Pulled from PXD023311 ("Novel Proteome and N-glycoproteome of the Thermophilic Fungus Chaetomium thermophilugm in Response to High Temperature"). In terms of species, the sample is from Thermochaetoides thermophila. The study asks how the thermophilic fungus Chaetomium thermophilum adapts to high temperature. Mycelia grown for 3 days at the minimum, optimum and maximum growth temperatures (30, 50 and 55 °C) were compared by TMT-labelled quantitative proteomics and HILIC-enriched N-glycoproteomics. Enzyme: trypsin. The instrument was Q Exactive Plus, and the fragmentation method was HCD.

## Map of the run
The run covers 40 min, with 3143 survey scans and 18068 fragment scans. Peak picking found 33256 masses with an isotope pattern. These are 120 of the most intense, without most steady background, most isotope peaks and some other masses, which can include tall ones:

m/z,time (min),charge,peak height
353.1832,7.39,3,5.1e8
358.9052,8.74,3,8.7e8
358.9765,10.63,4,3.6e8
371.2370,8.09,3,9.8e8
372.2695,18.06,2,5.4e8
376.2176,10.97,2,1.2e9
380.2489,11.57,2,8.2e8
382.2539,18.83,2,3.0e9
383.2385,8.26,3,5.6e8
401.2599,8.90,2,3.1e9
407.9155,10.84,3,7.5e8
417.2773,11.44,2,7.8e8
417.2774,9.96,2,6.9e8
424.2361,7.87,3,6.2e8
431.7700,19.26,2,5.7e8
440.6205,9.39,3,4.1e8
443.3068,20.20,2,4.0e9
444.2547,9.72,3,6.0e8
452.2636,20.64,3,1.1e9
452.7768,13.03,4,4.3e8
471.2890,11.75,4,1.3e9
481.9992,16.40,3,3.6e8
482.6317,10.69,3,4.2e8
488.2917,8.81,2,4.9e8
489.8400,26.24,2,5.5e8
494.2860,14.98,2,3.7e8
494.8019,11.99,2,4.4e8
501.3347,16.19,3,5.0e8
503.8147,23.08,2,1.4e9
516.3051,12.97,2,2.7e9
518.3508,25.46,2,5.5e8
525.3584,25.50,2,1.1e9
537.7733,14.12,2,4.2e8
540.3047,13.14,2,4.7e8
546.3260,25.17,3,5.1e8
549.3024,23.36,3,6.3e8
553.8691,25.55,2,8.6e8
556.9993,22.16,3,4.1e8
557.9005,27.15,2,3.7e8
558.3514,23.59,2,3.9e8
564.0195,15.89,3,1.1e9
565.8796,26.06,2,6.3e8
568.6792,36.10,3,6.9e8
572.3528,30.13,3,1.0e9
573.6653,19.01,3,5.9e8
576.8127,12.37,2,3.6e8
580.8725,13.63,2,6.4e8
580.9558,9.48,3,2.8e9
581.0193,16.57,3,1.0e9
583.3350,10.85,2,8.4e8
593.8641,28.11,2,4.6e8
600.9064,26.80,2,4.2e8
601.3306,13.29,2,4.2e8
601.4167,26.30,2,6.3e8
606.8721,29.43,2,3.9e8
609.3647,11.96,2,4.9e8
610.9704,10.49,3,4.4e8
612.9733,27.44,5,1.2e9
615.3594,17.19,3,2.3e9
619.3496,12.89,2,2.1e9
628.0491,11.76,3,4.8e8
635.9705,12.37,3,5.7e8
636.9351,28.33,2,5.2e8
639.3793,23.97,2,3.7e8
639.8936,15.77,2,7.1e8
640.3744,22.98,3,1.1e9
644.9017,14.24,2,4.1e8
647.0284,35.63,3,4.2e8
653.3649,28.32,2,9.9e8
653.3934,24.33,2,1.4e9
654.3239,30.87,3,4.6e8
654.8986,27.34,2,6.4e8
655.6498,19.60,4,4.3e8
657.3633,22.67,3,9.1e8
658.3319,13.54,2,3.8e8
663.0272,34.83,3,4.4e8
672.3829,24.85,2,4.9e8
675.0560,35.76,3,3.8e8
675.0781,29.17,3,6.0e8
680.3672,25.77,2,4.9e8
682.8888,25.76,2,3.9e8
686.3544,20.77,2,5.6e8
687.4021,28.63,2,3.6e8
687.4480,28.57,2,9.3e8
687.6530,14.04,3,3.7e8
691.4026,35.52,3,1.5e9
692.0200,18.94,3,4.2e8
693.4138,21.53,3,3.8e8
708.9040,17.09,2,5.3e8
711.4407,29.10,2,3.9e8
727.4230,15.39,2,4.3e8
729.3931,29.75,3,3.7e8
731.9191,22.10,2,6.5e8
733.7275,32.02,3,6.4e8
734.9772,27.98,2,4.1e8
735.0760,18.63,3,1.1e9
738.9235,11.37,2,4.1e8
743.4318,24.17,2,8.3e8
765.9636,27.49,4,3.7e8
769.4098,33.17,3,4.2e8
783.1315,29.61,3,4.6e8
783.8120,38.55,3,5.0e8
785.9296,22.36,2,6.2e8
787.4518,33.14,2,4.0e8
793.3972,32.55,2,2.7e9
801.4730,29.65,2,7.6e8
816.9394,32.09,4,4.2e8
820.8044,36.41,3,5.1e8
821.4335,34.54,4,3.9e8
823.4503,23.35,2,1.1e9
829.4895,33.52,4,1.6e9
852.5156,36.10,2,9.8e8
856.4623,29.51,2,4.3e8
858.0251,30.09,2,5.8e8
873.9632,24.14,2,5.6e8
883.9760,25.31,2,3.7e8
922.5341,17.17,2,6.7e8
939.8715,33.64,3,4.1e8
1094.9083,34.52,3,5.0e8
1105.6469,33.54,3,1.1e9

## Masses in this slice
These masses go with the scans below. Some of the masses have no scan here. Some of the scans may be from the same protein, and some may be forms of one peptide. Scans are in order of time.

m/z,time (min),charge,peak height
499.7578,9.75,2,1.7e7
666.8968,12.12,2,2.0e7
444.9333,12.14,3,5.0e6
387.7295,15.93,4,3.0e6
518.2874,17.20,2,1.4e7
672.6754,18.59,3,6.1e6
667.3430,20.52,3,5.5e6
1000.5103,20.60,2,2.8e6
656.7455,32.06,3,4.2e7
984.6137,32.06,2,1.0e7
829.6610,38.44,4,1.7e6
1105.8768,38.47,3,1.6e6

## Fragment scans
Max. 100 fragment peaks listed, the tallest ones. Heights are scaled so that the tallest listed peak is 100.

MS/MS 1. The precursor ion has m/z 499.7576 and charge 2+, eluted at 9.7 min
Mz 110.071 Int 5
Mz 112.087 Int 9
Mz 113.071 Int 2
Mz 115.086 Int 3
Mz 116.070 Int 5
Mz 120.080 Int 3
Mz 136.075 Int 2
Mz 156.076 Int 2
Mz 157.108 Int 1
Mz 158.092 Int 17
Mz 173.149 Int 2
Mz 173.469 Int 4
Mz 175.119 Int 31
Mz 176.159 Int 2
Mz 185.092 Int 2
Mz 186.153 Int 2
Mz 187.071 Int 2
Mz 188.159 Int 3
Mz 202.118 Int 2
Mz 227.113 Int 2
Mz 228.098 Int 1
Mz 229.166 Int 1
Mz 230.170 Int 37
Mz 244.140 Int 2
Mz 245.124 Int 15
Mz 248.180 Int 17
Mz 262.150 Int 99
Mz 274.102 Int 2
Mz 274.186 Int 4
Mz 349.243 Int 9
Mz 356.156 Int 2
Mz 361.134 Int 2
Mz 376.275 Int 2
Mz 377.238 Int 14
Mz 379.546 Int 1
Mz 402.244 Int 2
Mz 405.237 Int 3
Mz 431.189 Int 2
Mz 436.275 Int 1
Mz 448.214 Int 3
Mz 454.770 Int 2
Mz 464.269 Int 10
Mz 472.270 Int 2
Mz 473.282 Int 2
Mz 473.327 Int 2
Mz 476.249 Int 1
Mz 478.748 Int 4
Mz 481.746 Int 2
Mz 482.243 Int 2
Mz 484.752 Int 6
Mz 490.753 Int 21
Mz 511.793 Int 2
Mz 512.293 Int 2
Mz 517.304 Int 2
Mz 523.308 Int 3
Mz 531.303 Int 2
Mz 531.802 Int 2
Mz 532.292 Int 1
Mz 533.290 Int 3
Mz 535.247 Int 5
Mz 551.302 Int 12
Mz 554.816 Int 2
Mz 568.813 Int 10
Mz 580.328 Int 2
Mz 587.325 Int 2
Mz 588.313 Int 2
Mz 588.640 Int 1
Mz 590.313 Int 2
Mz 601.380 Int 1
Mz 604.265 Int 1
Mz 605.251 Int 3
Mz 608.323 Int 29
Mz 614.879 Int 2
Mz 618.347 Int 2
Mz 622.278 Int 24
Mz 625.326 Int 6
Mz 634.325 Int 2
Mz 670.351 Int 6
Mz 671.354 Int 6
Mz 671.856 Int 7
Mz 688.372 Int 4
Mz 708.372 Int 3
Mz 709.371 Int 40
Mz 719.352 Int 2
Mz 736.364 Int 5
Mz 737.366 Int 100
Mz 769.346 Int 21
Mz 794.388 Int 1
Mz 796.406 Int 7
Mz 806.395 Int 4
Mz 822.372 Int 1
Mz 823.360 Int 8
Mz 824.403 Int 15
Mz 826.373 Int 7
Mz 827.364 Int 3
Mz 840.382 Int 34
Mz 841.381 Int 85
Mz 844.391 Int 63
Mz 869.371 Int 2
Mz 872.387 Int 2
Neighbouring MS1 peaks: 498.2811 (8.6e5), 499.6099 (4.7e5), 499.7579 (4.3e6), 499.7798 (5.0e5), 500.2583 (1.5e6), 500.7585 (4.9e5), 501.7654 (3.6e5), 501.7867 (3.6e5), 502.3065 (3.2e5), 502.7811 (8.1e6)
Ions assigned:
- y1+ +R, 175.119
- y2+ +S, 262.150
- y4+ +GE, 448.214
- y5+ +S, 535.247
- y6+ +S, 622.278
- b1+ +(+229.16)-F, 377.238
- b2+ +S, 464.269
- b3+ +S, 551.302
- b4+ +G, 608.323
- b5+ +E, 737.366
- b6+ +S, 824.403
- y1-H2O+, 157.108
- y1-NH3+, 158.092
- y2-H2O+, 244.140
- y2-NH3+, 245.124
- y4-NH3+, 431.189
- y6-H2O+, 604.265
- y6-NH3+, 605.251
- b3-H2O+, 533.290
- b4-H2O+, 590.313
- b5-H2O+, 719.352
- a1+, 349.243
- a2+, 436.275
- a3+, 523.308
- a4+, 580.328
- a5+, 709.371
- a6+, 796.406
- prec-H2O++, 490.753
- int(GE), 187.071
- int(SGE), 274.102
- int(SSGE), 361.134
- R-NH3 immonium, 112.087
- F immonium, 120.080
- whole tag, 230.170
Top candidate: (+229.16)-FSSGESR, high, 99%
From: ribose-phosphate diphosphokinase (CTHT_0004740, G0RXY6, Chaetomium thermophilum)

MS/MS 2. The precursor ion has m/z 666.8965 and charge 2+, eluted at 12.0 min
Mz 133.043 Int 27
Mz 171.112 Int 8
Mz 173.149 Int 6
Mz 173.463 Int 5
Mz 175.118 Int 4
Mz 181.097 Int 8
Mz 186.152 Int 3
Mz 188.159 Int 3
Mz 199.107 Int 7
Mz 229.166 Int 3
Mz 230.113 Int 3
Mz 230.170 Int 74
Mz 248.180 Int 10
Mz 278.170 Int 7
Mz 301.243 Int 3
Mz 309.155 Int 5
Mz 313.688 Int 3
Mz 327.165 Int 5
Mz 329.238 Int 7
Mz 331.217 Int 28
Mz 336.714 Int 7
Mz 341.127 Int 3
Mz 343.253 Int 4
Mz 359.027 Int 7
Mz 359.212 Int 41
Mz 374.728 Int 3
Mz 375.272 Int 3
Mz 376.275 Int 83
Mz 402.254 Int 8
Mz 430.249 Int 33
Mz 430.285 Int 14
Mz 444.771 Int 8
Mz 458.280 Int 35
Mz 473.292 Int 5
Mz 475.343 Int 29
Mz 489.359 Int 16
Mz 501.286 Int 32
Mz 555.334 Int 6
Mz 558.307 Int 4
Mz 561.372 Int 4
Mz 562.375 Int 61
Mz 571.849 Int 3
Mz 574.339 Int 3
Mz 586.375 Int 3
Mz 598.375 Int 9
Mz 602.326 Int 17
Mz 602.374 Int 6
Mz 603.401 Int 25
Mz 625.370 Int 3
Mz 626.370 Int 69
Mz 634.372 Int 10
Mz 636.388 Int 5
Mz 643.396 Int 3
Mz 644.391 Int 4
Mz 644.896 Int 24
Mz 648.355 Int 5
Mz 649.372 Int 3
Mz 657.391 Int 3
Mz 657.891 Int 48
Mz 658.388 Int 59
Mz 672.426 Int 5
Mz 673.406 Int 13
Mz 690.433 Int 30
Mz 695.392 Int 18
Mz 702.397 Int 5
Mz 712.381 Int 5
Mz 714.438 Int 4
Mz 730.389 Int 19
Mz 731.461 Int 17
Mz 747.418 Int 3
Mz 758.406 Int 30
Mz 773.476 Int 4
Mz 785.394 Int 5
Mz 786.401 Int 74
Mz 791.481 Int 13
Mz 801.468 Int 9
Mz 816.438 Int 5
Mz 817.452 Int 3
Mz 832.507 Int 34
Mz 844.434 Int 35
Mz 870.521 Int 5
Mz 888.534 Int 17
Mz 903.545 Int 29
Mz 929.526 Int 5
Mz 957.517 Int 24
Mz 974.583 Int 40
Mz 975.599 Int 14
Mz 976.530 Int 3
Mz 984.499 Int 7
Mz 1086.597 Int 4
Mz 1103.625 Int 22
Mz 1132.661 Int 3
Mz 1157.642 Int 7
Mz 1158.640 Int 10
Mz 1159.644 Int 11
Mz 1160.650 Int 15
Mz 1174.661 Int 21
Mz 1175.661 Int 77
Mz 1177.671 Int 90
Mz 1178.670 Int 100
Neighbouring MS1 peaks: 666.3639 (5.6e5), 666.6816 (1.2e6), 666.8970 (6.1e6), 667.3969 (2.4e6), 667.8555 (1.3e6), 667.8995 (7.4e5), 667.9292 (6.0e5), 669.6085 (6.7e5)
Ions assigned:
- y1+ +K(+229.16), 376.275
- y2+ +L, 489.359
- y3+ +N, 603.401
- y4+ +Q, 731.461
- y5+ +T, 832.507
- y6+ +A, 903.545
- y7+ +A, 974.583
- b1+ +(+229.16)-E, 359.212
- b2+ +A, 430.249
- b3+ +A, 501.286
- b5+ +TQ, 730.389
- b6+ +N, 844.434
- b7+ +L, 957.517
- y3-NH3+, 586.375
- y4-NH3+, 714.438
- b5-H2O+, 712.381
- a1+, 331.217
- a2+, 402.254
- a3+, 473.292
- a5+, 702.397
- a6+, 816.438
- a7+, 929.526
- prec-H2O++, 657.891
- prec-NH3++, 658.388
- whole tag, 230.170
Top candidate: (+229.16)-EAATQNLK(+229.16), high, 99%
From: Phosphatase PP2A regulatory subunit A/Splicing factor 3B subunit 1-like HEAT repeat domain-containing protein (CTHT_0026380, G0S6I9, Chaetomium thermophilum)

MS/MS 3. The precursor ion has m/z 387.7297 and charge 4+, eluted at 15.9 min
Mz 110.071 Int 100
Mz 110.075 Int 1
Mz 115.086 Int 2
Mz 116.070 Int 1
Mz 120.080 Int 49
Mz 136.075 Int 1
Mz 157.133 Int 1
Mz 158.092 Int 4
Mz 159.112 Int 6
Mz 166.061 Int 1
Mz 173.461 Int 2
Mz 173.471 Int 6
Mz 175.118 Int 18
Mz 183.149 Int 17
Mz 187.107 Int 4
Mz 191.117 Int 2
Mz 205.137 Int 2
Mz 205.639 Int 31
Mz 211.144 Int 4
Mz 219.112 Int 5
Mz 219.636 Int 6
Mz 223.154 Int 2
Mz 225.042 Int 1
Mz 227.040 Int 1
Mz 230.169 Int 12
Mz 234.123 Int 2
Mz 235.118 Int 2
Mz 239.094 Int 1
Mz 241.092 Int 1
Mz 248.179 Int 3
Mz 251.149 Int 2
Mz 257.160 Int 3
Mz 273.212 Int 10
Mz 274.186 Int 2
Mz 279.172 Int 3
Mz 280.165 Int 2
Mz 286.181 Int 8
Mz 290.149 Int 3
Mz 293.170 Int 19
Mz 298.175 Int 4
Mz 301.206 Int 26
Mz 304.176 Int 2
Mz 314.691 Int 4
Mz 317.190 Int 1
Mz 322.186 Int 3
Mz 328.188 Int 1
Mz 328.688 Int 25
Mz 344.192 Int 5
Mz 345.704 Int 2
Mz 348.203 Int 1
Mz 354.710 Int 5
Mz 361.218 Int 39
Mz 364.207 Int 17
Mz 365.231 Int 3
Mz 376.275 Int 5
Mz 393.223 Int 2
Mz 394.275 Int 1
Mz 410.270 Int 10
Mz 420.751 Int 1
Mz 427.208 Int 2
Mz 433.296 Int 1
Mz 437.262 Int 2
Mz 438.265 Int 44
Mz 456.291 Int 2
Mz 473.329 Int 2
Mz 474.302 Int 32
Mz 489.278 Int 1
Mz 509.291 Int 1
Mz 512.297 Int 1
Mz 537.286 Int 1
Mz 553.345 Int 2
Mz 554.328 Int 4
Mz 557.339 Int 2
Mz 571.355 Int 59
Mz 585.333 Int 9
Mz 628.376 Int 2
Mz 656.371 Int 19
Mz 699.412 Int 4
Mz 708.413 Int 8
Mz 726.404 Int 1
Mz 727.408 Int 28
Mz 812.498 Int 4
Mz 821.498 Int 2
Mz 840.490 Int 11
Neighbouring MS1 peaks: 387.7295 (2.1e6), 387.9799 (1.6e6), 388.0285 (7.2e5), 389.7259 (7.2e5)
Ions assigned:
- y1+ +R, 175.118
- y2+ +V, 274.186
- y3+ +S, 361.218
- y4+ +I, 474.302
- y5+ +P, 571.355
- y5++, 286.181
- y6+ +H, 708.413
- y6++, 354.710
- y7+ +L, 821.498
- b1+ +(+229.16)-A, 301.206
- b2+ +H, 438.265
- b2++, 219.636
- b3+ +F, 585.333
- b3++, 293.170
- b4+ +A, 656.371
- b4++, 328.688
- b5+ +A, 727.408
- b5++, 364.207
- b6+ +L, 840.490
- b6++, 420.751
- b7++ +H, 489.278
- y1-NH3+, 158.092
- y2-NH3+, 257.160
- y3-NH3+, 344.192
- y4-H2O+, 456.291
- y5-H2O+, 553.345
- y5-NH3+, 554.328
- y6-H2O++, 345.704
- a1+, 273.212
- a2+, 410.270
- a3+, 557.339
- a4+, 628.376
- a5+, 699.412
- a6+, 812.498
- int(SV-CO), 159.112
- int(PI-CO), 183.149
- int(SV), 187.107
- int(FA-CO), 191.117
- int(PI), 211.144
- int(FA), 219.112
- int(LH-CO), 223.154
- int(HP), 235.118
- int(LH), 251.149
- int(PIS-H2O), 280.165
- int(FAA), 290.149
- int(PIS), 298.175
- int(ALH), 322.186
- int(LHP), 348.203
- int(AALH), 393.223
- int(HFAA), 427.208
- H immonium, 110.071
- F immonium, 120.080
- whole tag, 230.169
Top candidate: (+229.16)-AHFAALHPISVR, high, 99%
From: RRM domain-containing protein (CTHT_0013040, G0S1B8, Chaetomium thermophilum)

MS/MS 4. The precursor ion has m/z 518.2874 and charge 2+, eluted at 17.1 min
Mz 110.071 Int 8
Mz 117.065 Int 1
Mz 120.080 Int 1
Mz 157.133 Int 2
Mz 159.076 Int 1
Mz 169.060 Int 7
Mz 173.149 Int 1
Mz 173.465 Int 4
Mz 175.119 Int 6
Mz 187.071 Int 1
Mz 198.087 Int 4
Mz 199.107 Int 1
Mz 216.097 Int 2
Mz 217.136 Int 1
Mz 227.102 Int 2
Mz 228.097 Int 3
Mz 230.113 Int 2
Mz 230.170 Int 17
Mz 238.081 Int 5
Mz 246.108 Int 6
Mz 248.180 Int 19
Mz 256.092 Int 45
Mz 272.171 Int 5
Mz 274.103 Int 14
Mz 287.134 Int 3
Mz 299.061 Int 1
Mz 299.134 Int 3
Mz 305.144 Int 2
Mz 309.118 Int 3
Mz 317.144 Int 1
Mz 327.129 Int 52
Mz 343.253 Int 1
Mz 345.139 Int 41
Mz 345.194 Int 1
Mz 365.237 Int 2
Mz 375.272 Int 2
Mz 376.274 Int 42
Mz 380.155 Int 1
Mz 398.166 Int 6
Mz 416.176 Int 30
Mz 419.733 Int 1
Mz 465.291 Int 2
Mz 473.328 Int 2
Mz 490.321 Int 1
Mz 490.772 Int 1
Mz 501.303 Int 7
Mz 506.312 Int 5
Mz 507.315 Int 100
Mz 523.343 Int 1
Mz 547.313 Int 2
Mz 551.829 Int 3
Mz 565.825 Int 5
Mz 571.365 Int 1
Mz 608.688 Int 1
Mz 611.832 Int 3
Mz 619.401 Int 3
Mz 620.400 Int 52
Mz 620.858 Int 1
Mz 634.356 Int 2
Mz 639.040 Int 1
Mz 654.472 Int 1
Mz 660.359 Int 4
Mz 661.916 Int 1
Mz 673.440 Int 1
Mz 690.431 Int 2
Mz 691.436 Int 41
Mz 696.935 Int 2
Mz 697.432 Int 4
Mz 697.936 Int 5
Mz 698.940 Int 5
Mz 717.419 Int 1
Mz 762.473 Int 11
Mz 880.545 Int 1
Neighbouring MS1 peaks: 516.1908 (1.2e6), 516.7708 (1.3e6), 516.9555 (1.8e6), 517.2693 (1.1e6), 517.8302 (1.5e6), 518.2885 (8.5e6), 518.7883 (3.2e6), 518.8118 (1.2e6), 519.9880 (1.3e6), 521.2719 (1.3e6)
Ions assigned:
- y1+ +K(+229.16), 376.274
- y2+ +M, 507.315
- y3+ +I, 620.400
- y4+ +A, 691.436
- y5+ +A, 762.473
- b2+ +(+42.01)-SG, 187.071
- b3+ +S, 274.103
- b4+ +A, 345.139
- b5+ +A, 416.176
- b2-H2O+, 169.060
- b3-H2O+, 256.092
- b4-H2O+, 327.129
- b5-H2O+, 398.166
- a2+, 159.076
- a3+, 246.108
- a4+, 317.144
- int(GSA-H2O), 198.087
- int(GSA), 216.097
- int(SAA), 230.113
- int(GSAA), 287.134
- whole tag, 230.170
Top candidate: (+42.01)-SGSAAIMK(+229.16), high, 99%
From: H/ACA ribonucleoprotein complex subunit CBF5 (CBF5, G0SGK0, Chaetomium thermophilum)

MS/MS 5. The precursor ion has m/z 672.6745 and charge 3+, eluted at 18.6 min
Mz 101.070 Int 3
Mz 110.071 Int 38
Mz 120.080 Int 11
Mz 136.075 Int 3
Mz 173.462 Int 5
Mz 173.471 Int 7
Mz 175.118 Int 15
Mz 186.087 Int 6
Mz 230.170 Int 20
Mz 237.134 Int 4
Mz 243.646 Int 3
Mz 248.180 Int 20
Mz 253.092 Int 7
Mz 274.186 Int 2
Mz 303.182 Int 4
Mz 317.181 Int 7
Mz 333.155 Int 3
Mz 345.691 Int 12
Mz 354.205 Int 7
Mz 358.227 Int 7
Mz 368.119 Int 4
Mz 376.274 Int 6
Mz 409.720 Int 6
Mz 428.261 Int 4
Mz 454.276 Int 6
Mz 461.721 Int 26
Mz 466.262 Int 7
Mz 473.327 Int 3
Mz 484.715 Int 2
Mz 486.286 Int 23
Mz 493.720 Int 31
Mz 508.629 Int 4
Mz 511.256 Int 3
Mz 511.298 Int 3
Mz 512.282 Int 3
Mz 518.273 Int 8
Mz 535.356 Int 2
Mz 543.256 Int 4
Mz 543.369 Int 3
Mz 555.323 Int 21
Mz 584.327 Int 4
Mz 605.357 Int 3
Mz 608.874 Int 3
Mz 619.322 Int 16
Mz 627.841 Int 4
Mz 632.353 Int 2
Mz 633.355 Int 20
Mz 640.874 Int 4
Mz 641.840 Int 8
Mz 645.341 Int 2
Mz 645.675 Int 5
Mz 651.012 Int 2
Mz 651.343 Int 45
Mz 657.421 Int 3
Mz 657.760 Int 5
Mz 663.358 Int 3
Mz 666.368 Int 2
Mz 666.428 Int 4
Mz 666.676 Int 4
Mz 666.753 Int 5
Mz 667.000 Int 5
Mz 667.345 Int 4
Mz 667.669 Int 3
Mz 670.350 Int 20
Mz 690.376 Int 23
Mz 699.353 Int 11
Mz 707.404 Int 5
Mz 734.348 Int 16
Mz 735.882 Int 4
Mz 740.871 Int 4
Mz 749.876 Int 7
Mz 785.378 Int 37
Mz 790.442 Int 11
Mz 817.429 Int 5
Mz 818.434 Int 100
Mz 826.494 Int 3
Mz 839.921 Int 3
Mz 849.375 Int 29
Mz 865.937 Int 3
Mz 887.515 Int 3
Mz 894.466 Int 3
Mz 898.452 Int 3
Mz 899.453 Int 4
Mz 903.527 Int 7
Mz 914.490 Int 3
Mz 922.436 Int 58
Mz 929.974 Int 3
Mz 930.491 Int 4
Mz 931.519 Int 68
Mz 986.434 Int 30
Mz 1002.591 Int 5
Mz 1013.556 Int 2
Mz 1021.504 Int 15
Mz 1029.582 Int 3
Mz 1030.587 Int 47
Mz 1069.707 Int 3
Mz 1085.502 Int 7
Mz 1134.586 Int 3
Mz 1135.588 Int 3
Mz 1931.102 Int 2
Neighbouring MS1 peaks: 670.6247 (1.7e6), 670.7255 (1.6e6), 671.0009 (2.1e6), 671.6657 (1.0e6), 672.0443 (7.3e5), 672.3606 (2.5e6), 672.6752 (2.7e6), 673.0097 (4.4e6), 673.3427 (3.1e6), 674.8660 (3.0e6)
Ions assigned:
- y1+ +R, 175.118
- y2+ +V, 274.186
- y4+ +PM(+15.99), 518.273
- y5+ +T, 619.322
- y6+ +D, 734.348
- y7+ +D, 849.375
- y8+ +H, 986.434
- y8++, 493.720
- y9+ +V, 1085.502
- y9++, 543.256
- b1+ +(+229.16)-Q, 358.227
- b2+ +Q, 486.286
- b3+ +F, 633.355
- b4+ +G, 690.376
- b5+ +Q, 818.434
- b6+ +L, 931.519
- b7+ +V, 1030.587
- b8++ +H, 584.327
- b9++ +D, 641.840
- b10++ +D, 699.353
- b11++ +T, 749.876
- y4-CH4SO+, 454.276
- y5-CH4SO+, 555.323
- y6-CH4SO+, 670.350
- y7-CH4SO+, 785.378
- y8-CH4SO+, 922.436
- y8-CH4SO++, 461.721
- y8-H2O++, 484.715
- y9-CH4SO+, 1021.504
- y9-CH4SO++, 511.256
- y10-CH4SO+, 1134.586
- b6-NH3+, 914.490
- b7-NH3+, 1013.556
- b11-H2O++, 740.871
- a3+, 605.357
- a5+, 790.442
- a6+, 903.527
- a7+, 1002.591
- prec-CH4SO+++, 651.343
- prec-H2O+++, 666.676
- prec-NH3+++, 667.000
- int(GQ), 186.087
- int(VH), 237.134
- int(HD), 253.092
- int(QFG), 333.155
- int(HDD), 368.119
- Q immonium, 101.070
- H immonium, 110.071
- F immonium, 120.080
- whole tag, 230.170
- y10-CH4SO+ isotope, 1135.588
Top candidate: (+229.16)-QQFGQLVHDDTPM(+15.99)VR, high, 99%
From: Phosphatase PP2A regulatory subunit A/Splicing factor 3B subunit 1-like HEAT repeat domain-containing protein (CTHT_0026380, G0S6I9, Chaetomium thermophilum)

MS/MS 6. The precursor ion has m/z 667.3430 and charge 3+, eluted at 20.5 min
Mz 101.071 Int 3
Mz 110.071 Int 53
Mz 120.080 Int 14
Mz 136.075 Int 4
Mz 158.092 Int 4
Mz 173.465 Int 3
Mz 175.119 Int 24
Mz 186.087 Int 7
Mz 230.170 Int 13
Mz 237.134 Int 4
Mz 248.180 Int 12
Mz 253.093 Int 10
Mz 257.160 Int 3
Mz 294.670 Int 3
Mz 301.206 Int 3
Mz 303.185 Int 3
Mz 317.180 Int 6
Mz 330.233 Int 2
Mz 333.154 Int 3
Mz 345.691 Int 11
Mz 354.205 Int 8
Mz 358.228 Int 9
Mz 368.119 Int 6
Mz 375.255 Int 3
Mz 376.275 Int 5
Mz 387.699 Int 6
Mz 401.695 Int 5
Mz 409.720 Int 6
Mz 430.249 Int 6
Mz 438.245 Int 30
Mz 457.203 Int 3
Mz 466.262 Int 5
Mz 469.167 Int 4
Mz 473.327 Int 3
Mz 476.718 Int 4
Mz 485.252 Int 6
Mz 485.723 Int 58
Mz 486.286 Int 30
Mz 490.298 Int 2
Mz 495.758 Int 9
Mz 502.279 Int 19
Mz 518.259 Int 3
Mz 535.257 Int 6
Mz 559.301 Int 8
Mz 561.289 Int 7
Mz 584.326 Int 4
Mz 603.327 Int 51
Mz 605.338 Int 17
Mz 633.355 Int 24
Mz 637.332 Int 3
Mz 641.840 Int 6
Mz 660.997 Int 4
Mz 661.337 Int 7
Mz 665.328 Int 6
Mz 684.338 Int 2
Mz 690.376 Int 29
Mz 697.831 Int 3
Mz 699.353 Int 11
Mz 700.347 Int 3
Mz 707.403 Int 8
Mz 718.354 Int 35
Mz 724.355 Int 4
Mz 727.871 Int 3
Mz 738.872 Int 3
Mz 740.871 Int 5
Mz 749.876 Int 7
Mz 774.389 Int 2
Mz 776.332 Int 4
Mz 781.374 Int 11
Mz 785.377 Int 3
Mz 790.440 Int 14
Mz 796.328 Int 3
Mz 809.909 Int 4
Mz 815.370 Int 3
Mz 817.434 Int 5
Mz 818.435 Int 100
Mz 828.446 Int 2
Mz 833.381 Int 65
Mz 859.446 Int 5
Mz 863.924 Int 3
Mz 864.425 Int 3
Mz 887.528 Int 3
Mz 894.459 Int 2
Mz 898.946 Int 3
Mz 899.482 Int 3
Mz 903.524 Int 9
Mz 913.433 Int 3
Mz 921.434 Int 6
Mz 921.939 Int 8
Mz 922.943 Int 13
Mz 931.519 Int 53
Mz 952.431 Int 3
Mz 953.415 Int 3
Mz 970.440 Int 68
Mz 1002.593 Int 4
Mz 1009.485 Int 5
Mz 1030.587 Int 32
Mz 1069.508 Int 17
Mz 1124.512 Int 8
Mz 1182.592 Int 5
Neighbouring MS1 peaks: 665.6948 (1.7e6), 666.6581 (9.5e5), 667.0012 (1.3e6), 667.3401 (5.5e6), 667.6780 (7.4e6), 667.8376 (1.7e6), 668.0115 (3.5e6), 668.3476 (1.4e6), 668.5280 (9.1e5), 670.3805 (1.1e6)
Relative to scan 5, the neutral mass is about 15.99 Da lighter. The peaks in common include scan 5's b5+, b6+, b7+, b8++, b9++, b10++, b11++ and y1+. Shifted by that mass: scan 5's y4+ to 502.279, y5+ to 603.327, y6+ to 718.354, y7+ to 833.381, y8+ to 970.440.
Ions assigned:
- y1+ +R, 175.119
- y4+ +PMV, 502.279
- y5+ +T, 603.327
- y6+ +D, 718.354
- y7+ +D, 833.381
- y8+ +H, 970.440
- y8++, 485.723
- y9+ +V, 1069.508
- y9++, 535.257
- y10+ +L, 1182.592
- y12++ +GQ, 684.338
- b1+ +(+229.16)-Q, 358.228
- b2+ +Q, 486.286
- b3+ +F, 633.355
- b4+ +G, 690.376
- b5+ +Q, 818.435
- b6+ +L, 931.519
- b7+ +V, 1030.587
- b8++ +H, 584.326
- b9++ +D, 641.840
- b10++ +D, 699.353
- b11++ +T, 749.876
- b13++ +PM, 863.924
- y1-NH3+, 158.092
- y2-NH3+, 257.160
- y4-NH3+, 485.252
- y6-H2O+, 700.347
- y7-H2O+, 815.370
- y8-H2O+, 952.431
- y8-NH3+, 953.415
- y8-H2O++, 476.718
- b11-H2O++, 740.871
- a1+, 330.233
- a5+, 790.440
- a6+, 903.524
- a7+, 1002.593
- prec-H2O+++, 661.337
- int(GQ), 186.087
- int(VH), 237.134
- int(HD), 253.093
- int(QFG), 333.154
- int(HDD), 368.119
- int(HDDT), 469.167
- Q immonium, 101.071
- H immonium, 110.071
- F immonium, 120.080
- whole tag, 230.170
- b13++ isotope, 864.425
Top candidate: (+229.16)-QQFGQLVHDDTPMVR, high, 99%
From: Phosphatase PP2A regulatory subunit A/Splicing factor 3B subunit 1-like HEAT repeat domain-containing protein (CTHT_0026380, G0S6I9, Chaetomium thermophilum)

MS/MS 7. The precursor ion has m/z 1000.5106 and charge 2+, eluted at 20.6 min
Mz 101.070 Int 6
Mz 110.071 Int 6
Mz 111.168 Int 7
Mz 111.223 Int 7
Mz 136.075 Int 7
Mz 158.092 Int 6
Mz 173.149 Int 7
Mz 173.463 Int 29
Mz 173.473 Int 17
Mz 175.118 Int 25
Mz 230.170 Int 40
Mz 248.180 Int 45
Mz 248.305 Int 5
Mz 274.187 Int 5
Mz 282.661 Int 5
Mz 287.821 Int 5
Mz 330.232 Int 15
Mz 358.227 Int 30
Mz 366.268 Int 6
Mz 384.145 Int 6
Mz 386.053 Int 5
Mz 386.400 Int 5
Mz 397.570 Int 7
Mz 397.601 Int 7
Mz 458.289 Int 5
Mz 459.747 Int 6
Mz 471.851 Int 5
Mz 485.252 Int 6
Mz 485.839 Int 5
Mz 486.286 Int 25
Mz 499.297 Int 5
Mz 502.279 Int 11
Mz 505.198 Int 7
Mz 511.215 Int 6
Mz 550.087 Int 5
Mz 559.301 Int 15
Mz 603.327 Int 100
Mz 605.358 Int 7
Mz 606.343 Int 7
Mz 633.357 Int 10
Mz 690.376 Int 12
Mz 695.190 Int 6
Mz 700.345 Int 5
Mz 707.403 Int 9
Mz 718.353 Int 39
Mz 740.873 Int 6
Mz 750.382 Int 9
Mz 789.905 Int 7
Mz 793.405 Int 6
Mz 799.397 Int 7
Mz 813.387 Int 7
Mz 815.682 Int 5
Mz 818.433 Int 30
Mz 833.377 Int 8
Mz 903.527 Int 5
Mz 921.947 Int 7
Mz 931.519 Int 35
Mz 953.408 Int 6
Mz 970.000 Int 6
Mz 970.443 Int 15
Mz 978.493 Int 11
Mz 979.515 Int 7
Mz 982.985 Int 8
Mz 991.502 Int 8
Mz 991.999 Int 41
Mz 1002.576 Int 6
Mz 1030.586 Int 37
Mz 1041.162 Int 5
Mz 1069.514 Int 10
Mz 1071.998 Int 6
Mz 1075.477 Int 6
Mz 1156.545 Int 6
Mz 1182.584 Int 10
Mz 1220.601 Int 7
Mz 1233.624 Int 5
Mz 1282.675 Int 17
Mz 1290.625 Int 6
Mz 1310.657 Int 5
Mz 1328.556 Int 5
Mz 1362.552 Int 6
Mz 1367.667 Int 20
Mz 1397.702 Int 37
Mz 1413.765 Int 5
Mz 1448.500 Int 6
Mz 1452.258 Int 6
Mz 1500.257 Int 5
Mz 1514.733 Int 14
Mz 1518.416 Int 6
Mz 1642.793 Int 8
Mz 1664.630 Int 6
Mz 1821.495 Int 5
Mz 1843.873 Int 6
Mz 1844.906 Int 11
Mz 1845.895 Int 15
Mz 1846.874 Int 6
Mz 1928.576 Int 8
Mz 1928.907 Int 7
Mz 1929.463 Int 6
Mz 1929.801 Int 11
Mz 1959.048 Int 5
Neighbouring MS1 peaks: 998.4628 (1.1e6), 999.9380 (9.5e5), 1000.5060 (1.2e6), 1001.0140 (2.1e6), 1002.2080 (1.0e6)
The same neutral mass as scan 6, in a different charge state and at about the same time. Recurring here: scan 6's y1+, y4+, y5+, y6+, y7+, y8+, y9+ and y10+.
Ions assigned:
- y1+ +R, 175.118
- y2+ +V, 274.187
- y4+ +PM, 502.279
- y5+ +T, 603.327
- y6+ +D, 718.353
- y7+ +D, 833.377
- y8+ +H, 970.443
- y9+ +V, 1069.514
- y10+ +L, 1182.584
- y11+ +Q, 1310.657
- y12+ +G, 1367.667
- y13+ +F, 1514.733
- y14+ +Q, 1642.793
- b1+ +(+229.16)-Q, 358.227
- b2+ +Q, 486.286
- b3+ +F, 633.357
- b4+ +G, 690.376
- b5+ +Q, 818.433
- b6+ +L, 931.519
- b7+ +V, 1030.586
- b9+ +HD, 1282.675
- b10+ +D, 1397.702
- y1-NH3+, 158.092
- y4-NH3+, 485.252
- y6-H2O+, 700.345
- y8-NH3+, 953.408
- y14-NH3++, 813.387
- b11-H2O++, 740.873
- a1+, 330.232
- a2+, 458.289
- a3+, 605.358
- a6+, 903.527
- prec-H2O++, 991.502
- prec-NH3++, 991.999
- Q immonium, 101.070
- H immonium, 110.071
- whole tag, 230.170
Top candidate: (+229.16)-QQFGQLVHDDTPMVR, high, 99%
From: Phosphatase PP2A regulatory subunit A/Splicing factor 3B subunit 1-like HEAT repeat domain-containing protein (CTHT_0026380, G0S6I9, Chaetomium thermophilum)

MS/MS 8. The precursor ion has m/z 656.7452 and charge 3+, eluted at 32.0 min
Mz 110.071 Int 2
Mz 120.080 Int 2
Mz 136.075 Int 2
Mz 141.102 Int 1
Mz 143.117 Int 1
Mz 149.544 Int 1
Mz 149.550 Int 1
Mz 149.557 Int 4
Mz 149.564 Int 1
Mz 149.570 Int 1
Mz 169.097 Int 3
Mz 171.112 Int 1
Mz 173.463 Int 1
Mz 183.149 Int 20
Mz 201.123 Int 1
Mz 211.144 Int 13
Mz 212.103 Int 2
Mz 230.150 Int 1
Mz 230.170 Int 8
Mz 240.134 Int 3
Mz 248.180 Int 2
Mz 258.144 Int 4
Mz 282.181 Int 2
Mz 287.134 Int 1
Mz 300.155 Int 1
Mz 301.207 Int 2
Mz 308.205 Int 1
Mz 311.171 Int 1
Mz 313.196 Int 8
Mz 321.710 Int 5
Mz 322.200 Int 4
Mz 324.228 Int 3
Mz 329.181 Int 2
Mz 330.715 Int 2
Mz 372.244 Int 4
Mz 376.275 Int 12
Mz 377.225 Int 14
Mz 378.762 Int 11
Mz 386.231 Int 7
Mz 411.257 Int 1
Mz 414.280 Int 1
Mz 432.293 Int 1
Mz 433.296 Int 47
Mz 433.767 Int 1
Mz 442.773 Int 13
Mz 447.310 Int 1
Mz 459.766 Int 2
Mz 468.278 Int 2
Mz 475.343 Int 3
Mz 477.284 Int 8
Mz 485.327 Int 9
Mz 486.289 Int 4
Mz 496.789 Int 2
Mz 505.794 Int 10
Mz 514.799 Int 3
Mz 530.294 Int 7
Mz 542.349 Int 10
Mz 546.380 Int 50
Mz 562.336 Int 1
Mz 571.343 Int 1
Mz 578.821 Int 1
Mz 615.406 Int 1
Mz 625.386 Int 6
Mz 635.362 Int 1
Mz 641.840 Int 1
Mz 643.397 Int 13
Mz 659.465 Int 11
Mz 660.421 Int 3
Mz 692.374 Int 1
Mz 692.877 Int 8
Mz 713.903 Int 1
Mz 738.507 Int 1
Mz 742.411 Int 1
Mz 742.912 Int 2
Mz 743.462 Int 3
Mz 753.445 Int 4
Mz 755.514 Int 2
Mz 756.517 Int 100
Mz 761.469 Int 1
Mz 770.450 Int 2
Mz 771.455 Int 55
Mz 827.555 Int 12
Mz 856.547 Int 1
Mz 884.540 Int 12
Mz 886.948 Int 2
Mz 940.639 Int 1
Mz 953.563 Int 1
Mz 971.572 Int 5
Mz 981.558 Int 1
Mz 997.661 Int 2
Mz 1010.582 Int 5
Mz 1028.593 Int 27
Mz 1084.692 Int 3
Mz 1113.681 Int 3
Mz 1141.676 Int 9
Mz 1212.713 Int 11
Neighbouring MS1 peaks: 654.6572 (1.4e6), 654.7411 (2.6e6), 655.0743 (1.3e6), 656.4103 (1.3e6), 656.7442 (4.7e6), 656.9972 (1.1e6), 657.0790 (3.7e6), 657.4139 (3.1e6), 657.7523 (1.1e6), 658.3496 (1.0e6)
Ions assigned:
- y1+ +K(+229.16), 376.275
- y2+ +G, 433.296
- y3+ +L, 546.380
- y4+ +I, 659.465
- y5+ +P, 756.517
- y5++, 378.762
- y6+ +A, 827.555
- y6++, 414.280
- y7+ +L, 940.639
- y8+ +G, 997.661
- y9+ +S, 1084.692
- b1+ +(+229.16)-A, 301.207
- b2+ +A, 372.244
- b3+ +L, 485.327
- b4+ +G, 542.349
- b5+ +T, 643.397
- b6+ +Q, 771.455
- b7+ +I, 884.540
- b8+ +S, 971.572
- b9+ +G, 1028.593
- b10+ +L, 1141.676
- b11+ +A, 1212.713
- b5-H2O+, 625.386
- b6-H2O+, 753.445
- b8-H2O+, 953.563
- b9-H2O+, 1010.582
- a5+, 615.406
- a6+, 743.462
- a7+, 856.547
- a10+, 1113.681
- int(AP-CO), 141.102
- int(LG-CO), 143.117
- int(AP), 169.097
- int(LG), 171.112
- int(PI-CO), 183.149
- int(IS), 201.123
- int(PI), 211.144
- int(ISG-H2O), 240.134
- int(ISG), 258.144
- int(LAP), 282.181
- int(GTQ), 287.134
- int(QIS-H2O), 311.171
- int(PIL), 324.228
- int(QIS), 329.181
- whole tag, 230.170
Top candidate: (+229.16)-AALGTQISGLAPILGK(+229.16), high, 99%
From: Phosphatase PP2A regulatory subunit A/Splicing factor 3B subunit 1-like HEAT repeat domain-containing protein (CTHT_0026380, G0S6I9, Chaetomium thermophilum)

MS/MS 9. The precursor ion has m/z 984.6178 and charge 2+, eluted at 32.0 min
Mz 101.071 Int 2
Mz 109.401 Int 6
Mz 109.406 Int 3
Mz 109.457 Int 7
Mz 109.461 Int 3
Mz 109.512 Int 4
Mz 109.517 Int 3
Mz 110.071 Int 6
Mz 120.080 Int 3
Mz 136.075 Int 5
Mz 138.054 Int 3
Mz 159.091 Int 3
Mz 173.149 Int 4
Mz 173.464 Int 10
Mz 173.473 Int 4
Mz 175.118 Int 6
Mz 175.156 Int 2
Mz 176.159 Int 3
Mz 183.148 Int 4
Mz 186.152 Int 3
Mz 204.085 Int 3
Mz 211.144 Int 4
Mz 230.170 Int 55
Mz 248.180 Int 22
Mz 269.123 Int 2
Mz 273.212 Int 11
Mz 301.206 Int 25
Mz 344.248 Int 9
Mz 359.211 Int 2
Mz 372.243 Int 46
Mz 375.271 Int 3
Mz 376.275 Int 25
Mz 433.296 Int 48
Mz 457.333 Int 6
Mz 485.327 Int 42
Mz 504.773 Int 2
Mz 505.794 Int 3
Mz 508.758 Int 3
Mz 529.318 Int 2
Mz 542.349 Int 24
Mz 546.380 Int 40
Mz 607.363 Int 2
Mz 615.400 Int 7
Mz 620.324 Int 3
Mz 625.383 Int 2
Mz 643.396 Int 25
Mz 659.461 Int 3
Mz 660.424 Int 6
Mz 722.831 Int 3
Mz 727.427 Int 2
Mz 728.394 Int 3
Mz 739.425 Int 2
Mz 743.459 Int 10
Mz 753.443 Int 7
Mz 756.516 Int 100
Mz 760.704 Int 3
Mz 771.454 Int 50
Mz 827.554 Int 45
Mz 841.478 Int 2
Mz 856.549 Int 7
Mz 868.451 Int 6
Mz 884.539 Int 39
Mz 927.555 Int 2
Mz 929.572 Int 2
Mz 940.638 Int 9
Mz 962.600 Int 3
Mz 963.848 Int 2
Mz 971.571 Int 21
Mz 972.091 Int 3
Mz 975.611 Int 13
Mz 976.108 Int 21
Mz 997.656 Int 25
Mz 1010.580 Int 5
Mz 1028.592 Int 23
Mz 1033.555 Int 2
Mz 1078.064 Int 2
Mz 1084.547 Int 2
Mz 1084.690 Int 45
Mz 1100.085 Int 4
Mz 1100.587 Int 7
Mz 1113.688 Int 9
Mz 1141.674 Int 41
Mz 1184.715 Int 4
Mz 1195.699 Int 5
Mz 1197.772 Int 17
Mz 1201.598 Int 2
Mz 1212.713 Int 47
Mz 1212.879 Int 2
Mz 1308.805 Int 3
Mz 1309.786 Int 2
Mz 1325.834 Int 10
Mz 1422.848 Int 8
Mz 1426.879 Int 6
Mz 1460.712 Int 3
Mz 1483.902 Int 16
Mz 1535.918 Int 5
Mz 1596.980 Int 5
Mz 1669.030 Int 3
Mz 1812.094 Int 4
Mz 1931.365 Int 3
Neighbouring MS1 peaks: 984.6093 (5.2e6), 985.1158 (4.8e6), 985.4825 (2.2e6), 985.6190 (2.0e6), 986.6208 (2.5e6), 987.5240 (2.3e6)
The same neutral mass as scan 8, at another charge and at about the same time. The peaks in common include that scan's y2+, y3+, y4+, y5+, y6+, y7+, y8+ and y9+.
Ions assigned:
- y1+ +K(+229.16), 376.275
- y2+ +G, 433.296
- y3+ +L, 546.380
- y4+ +I, 659.461
- y5+ +P, 756.516
- y6+ +A, 827.554
- y7+ +L, 940.638
- y8+ +G, 997.656
- y9+ +S, 1084.690
- y10+ +I, 1197.772
- y11+ +Q, 1325.834
- y12+ +T, 1426.879
- y13+ +G, 1483.902
- y14+ +L, 1596.980
- b1+ +(+229.16)-A, 301.206
- b2+ +A, 372.243
- b3+ +L, 485.327
- b4+ +G, 542.349
- b5+ +T, 643.396
- b6+ +Q, 771.454
- b7+ +I, 884.539
- b8+ +S, 971.571
- b9+ +G, 1028.592
- b10+ +L, 1141.674
- b11+ +A, 1212.713
- b13+ +PI, 1422.848
- b14+ +L, 1535.918
- y11-NH3+, 1308.805
- b5-H2O+, 625.383
- b6-H2O+, 753.443
- b9-H2O+, 1010.580
- a1+, 273.212
- a2+, 344.248
- a3+, 457.333
- a5+, 615.400
- a6+, 743.459
- a7+, 856.549
- a11+, 1184.715
- prec-H2O++, 975.611
- prec-NH3++, 976.108
- int(PI-CO), 183.148
- int(PI), 211.144
- Q immonium, 101.071
- whole tag, 230.170
Top candidate: (+229.16)-AALGTQISGLAPILGK(+229.16), high, 99%
From: Phosphatase PP2A regulatory subunit A/Splicing factor 3B subunit 1-like HEAT repeat domain-containing protein (CTHT_0026380, G0S6I9, Chaetomium thermophilum)

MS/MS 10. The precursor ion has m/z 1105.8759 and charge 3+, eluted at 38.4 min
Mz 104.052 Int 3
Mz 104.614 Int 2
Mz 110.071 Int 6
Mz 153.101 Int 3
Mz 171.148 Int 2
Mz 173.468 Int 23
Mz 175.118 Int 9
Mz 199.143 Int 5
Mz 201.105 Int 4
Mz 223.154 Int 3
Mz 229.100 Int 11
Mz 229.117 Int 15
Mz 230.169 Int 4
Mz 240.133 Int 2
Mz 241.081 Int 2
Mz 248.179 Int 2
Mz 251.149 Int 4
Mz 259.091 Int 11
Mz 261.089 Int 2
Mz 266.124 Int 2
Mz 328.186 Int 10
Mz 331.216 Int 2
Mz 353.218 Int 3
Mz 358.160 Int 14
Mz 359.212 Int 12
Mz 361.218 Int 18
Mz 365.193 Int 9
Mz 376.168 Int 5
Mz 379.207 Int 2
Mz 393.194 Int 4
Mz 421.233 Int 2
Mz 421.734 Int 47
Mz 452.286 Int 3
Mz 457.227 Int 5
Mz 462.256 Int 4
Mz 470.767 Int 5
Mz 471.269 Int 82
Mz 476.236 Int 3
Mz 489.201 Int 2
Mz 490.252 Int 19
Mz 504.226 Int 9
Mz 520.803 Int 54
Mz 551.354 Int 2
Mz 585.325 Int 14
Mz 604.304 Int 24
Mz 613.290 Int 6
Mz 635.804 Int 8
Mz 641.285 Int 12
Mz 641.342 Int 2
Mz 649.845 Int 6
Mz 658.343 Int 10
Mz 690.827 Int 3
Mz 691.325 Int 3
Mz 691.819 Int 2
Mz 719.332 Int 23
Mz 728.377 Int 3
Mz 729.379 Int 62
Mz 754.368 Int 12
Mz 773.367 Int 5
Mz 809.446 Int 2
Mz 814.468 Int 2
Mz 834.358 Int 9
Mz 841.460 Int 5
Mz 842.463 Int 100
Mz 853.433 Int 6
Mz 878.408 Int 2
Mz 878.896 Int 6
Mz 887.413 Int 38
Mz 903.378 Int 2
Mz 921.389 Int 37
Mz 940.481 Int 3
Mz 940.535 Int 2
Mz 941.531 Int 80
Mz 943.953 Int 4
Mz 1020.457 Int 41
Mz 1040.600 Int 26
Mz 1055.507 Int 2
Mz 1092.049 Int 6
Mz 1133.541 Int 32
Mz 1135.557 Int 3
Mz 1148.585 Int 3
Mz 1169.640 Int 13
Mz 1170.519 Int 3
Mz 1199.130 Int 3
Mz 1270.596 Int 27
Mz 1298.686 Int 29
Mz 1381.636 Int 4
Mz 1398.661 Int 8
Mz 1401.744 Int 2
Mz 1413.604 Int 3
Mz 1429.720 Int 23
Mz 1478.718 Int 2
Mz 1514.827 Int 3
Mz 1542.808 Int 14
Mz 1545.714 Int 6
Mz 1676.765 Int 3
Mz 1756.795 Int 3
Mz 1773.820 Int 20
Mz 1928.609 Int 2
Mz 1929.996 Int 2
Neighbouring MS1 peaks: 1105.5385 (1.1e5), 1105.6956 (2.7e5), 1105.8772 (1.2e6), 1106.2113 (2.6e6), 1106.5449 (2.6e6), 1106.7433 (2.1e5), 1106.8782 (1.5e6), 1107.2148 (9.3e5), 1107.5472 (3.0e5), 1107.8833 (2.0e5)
Ions assigned:
- y1+ +R, 175.118
- y3+ +SV, 361.218
- y5+ +QD, 604.304
- y6+ +D, 719.332
- y7+ +D, 834.358
- y8+ +S, 921.389
- y9+ +V, 1020.457
- y10+ +L, 1133.541
- y11+ +H, 1270.596
- y11++, 635.804
- y12+ +Q, 1398.661
- y13+ +F, 1545.714
- y13++, 773.367
- y14+ +M, 1676.765
- y15+ +P, 1773.820
- y15++, 887.413
- y16++ +I, 943.953
- b1+ +(+229.16)-E, 359.212
- b2+ +M, 490.252
- b4+ +PA, 658.343
- b5+ +A, 729.379
- b6+ +I, 842.463
- b7+ +V, 941.531
- b8+ +V, 1040.600
- b9+ +E, 1169.640
- b10+ +E, 1298.686
- b11+ +M, 1429.720
- b12+ +I, 1542.808
- b17++, 1092.049
- b18++ +L, 1148.585
- y8-H2O+, 903.378
- y12-NH3+, 1381.636
- y12-H2O++, 690.827
- y12-NH3++, 691.325
- y15-NH3+, 1756.795
- y15-H2O++, 878.408
- y15-NH3++, 878.896
- a1+, 331.216
- a2+, 462.256
- a6+, 814.468
- int(VV-CO), 171.148
- int(VV), 199.143
- int(MP-CO), 201.105
- int(HL-CO), 223.154
- int(MP), 229.100
- int(VE), 229.117
- int(PAA), 240.133
- int(EE-H2O), 241.081
- int(HL), 251.149
- int(EE), 259.091
- int(EM), 261.089
- int(QH), 266.124
- int(VVE), 328.186
- int(PAAI), 353.218
- int(VEE), 358.160
- int(PMF), 376.168
- int(QHL), 379.207
- int(PAAIV), 452.286
- int(VVEE), 457.227
- int(VEEM), 489.201
- int(PMFQ), 504.226
- int(PAAIVV), 551.354
- int(PMFQH), 641.285
- int(PMFQHL), 754.368
- M immonium, 104.052
- H immonium, 110.071
- whole tag, 230.169
Top candidate: (+229.16)-EMPAAIVVEEMIPMFQHLVSDDQDSVR, high, 99%
From: Phosphatase PP2A regulatory subunit A/Splicing factor 3B subunit 1-like HEAT repeat domain-containing protein (CTHT_0026380, G0S6I9, Chaetomium thermophilum)

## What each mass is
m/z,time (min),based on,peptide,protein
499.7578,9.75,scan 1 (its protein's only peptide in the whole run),(+229.16)-FSSGESR,ribose-phosphate diphosphokinase (G0RXY6) (rests on one peptide)
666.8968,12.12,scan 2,(+229.16)-EAATQNLK(+229.16),Phosphatase PP2A regulatory subunit A/Splicing factor 3B subunit 1-like HEAT repeat domain-containing protein (G0S6I9)
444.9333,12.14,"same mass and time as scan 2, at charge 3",(+229.16)-EAATQNLK(+229.16),Phosphatase PP2A regulatory subunit A/Splicing factor 3B subunit 1-like HEAT repeat domain-containing protein (G0S6I9)
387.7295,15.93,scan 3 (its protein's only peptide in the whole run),(+229.16)-AHFAALHPISVR,RRM domain-containing protein (G0S1B8) (rests on one peptide)
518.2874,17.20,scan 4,(+42.01)-SGSAAIMK(+229.16),CBF5
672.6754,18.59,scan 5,(+229.16)-QQFGQLVHDDTPM(+15.99)VR,Phosphatase PP2A regulatory subunit A/Splicing factor 3B subunit 1-like HEAT repeat domain-containing protein (G0S6I9)
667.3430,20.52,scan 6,(+229.16)-QQFGQLVHDDTPMVR,Phosphatase PP2A regulatory subunit A/Splicing factor 3B subunit 1-like HEAT repeat domain-containing protein (G0S6I9)
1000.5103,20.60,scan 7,(+229.16)-QQFGQLVHDDTPMVR,Phosphatase PP2A regulatory subunit A/Splicing factor 3B subunit 1-like HEAT repeat domain-containing protein (G0S6I9)
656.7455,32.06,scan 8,(+229.16)-AALGTQISGLAPILGK(+229.16),Phosphatase PP2A regulatory subunit A/Splicing factor 3B subunit 1-like HEAT repeat domain-containing protein (G0S6I9)
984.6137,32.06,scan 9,(+229.16)-AALGTQISGLAPILGK(+229.16),Phosphatase PP2A regulatory subunit A/Splicing factor 3B subunit 1-like HEAT repeat domain-containing protein (G0S6I9)
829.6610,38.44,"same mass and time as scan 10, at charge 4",(+229.16)-EMPAAIVVEEMIPMFQHLVSDDQDSVR,Phosphatase PP2A regulatory subunit A/Splicing factor 3B subunit 1-like HEAT repeat domain-containing protein (G0S6I9)
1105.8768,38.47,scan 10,(+229.16)-EMPAAIVVEEMIPMFQHLVSDDQDSVR,Phosphatase PP2A regulatory subunit A/Splicing factor 3B subunit 1-like HEAT repeat domain-containing protein (G0S6I9)

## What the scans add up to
- Scans 2, 5, 6, 7, 8, 9 and 10: 4 peptides of Phosphatase PP2A regulatory subunit A/Splicing factor 3B subunit 1-like HEAT repeat domain-containing protein (CTHT_0026380, G0S6I9, Chaetomium thermophilum). These scans cover residues 168-182, 195-221, 330-345 and 447-454 of its 612 residues.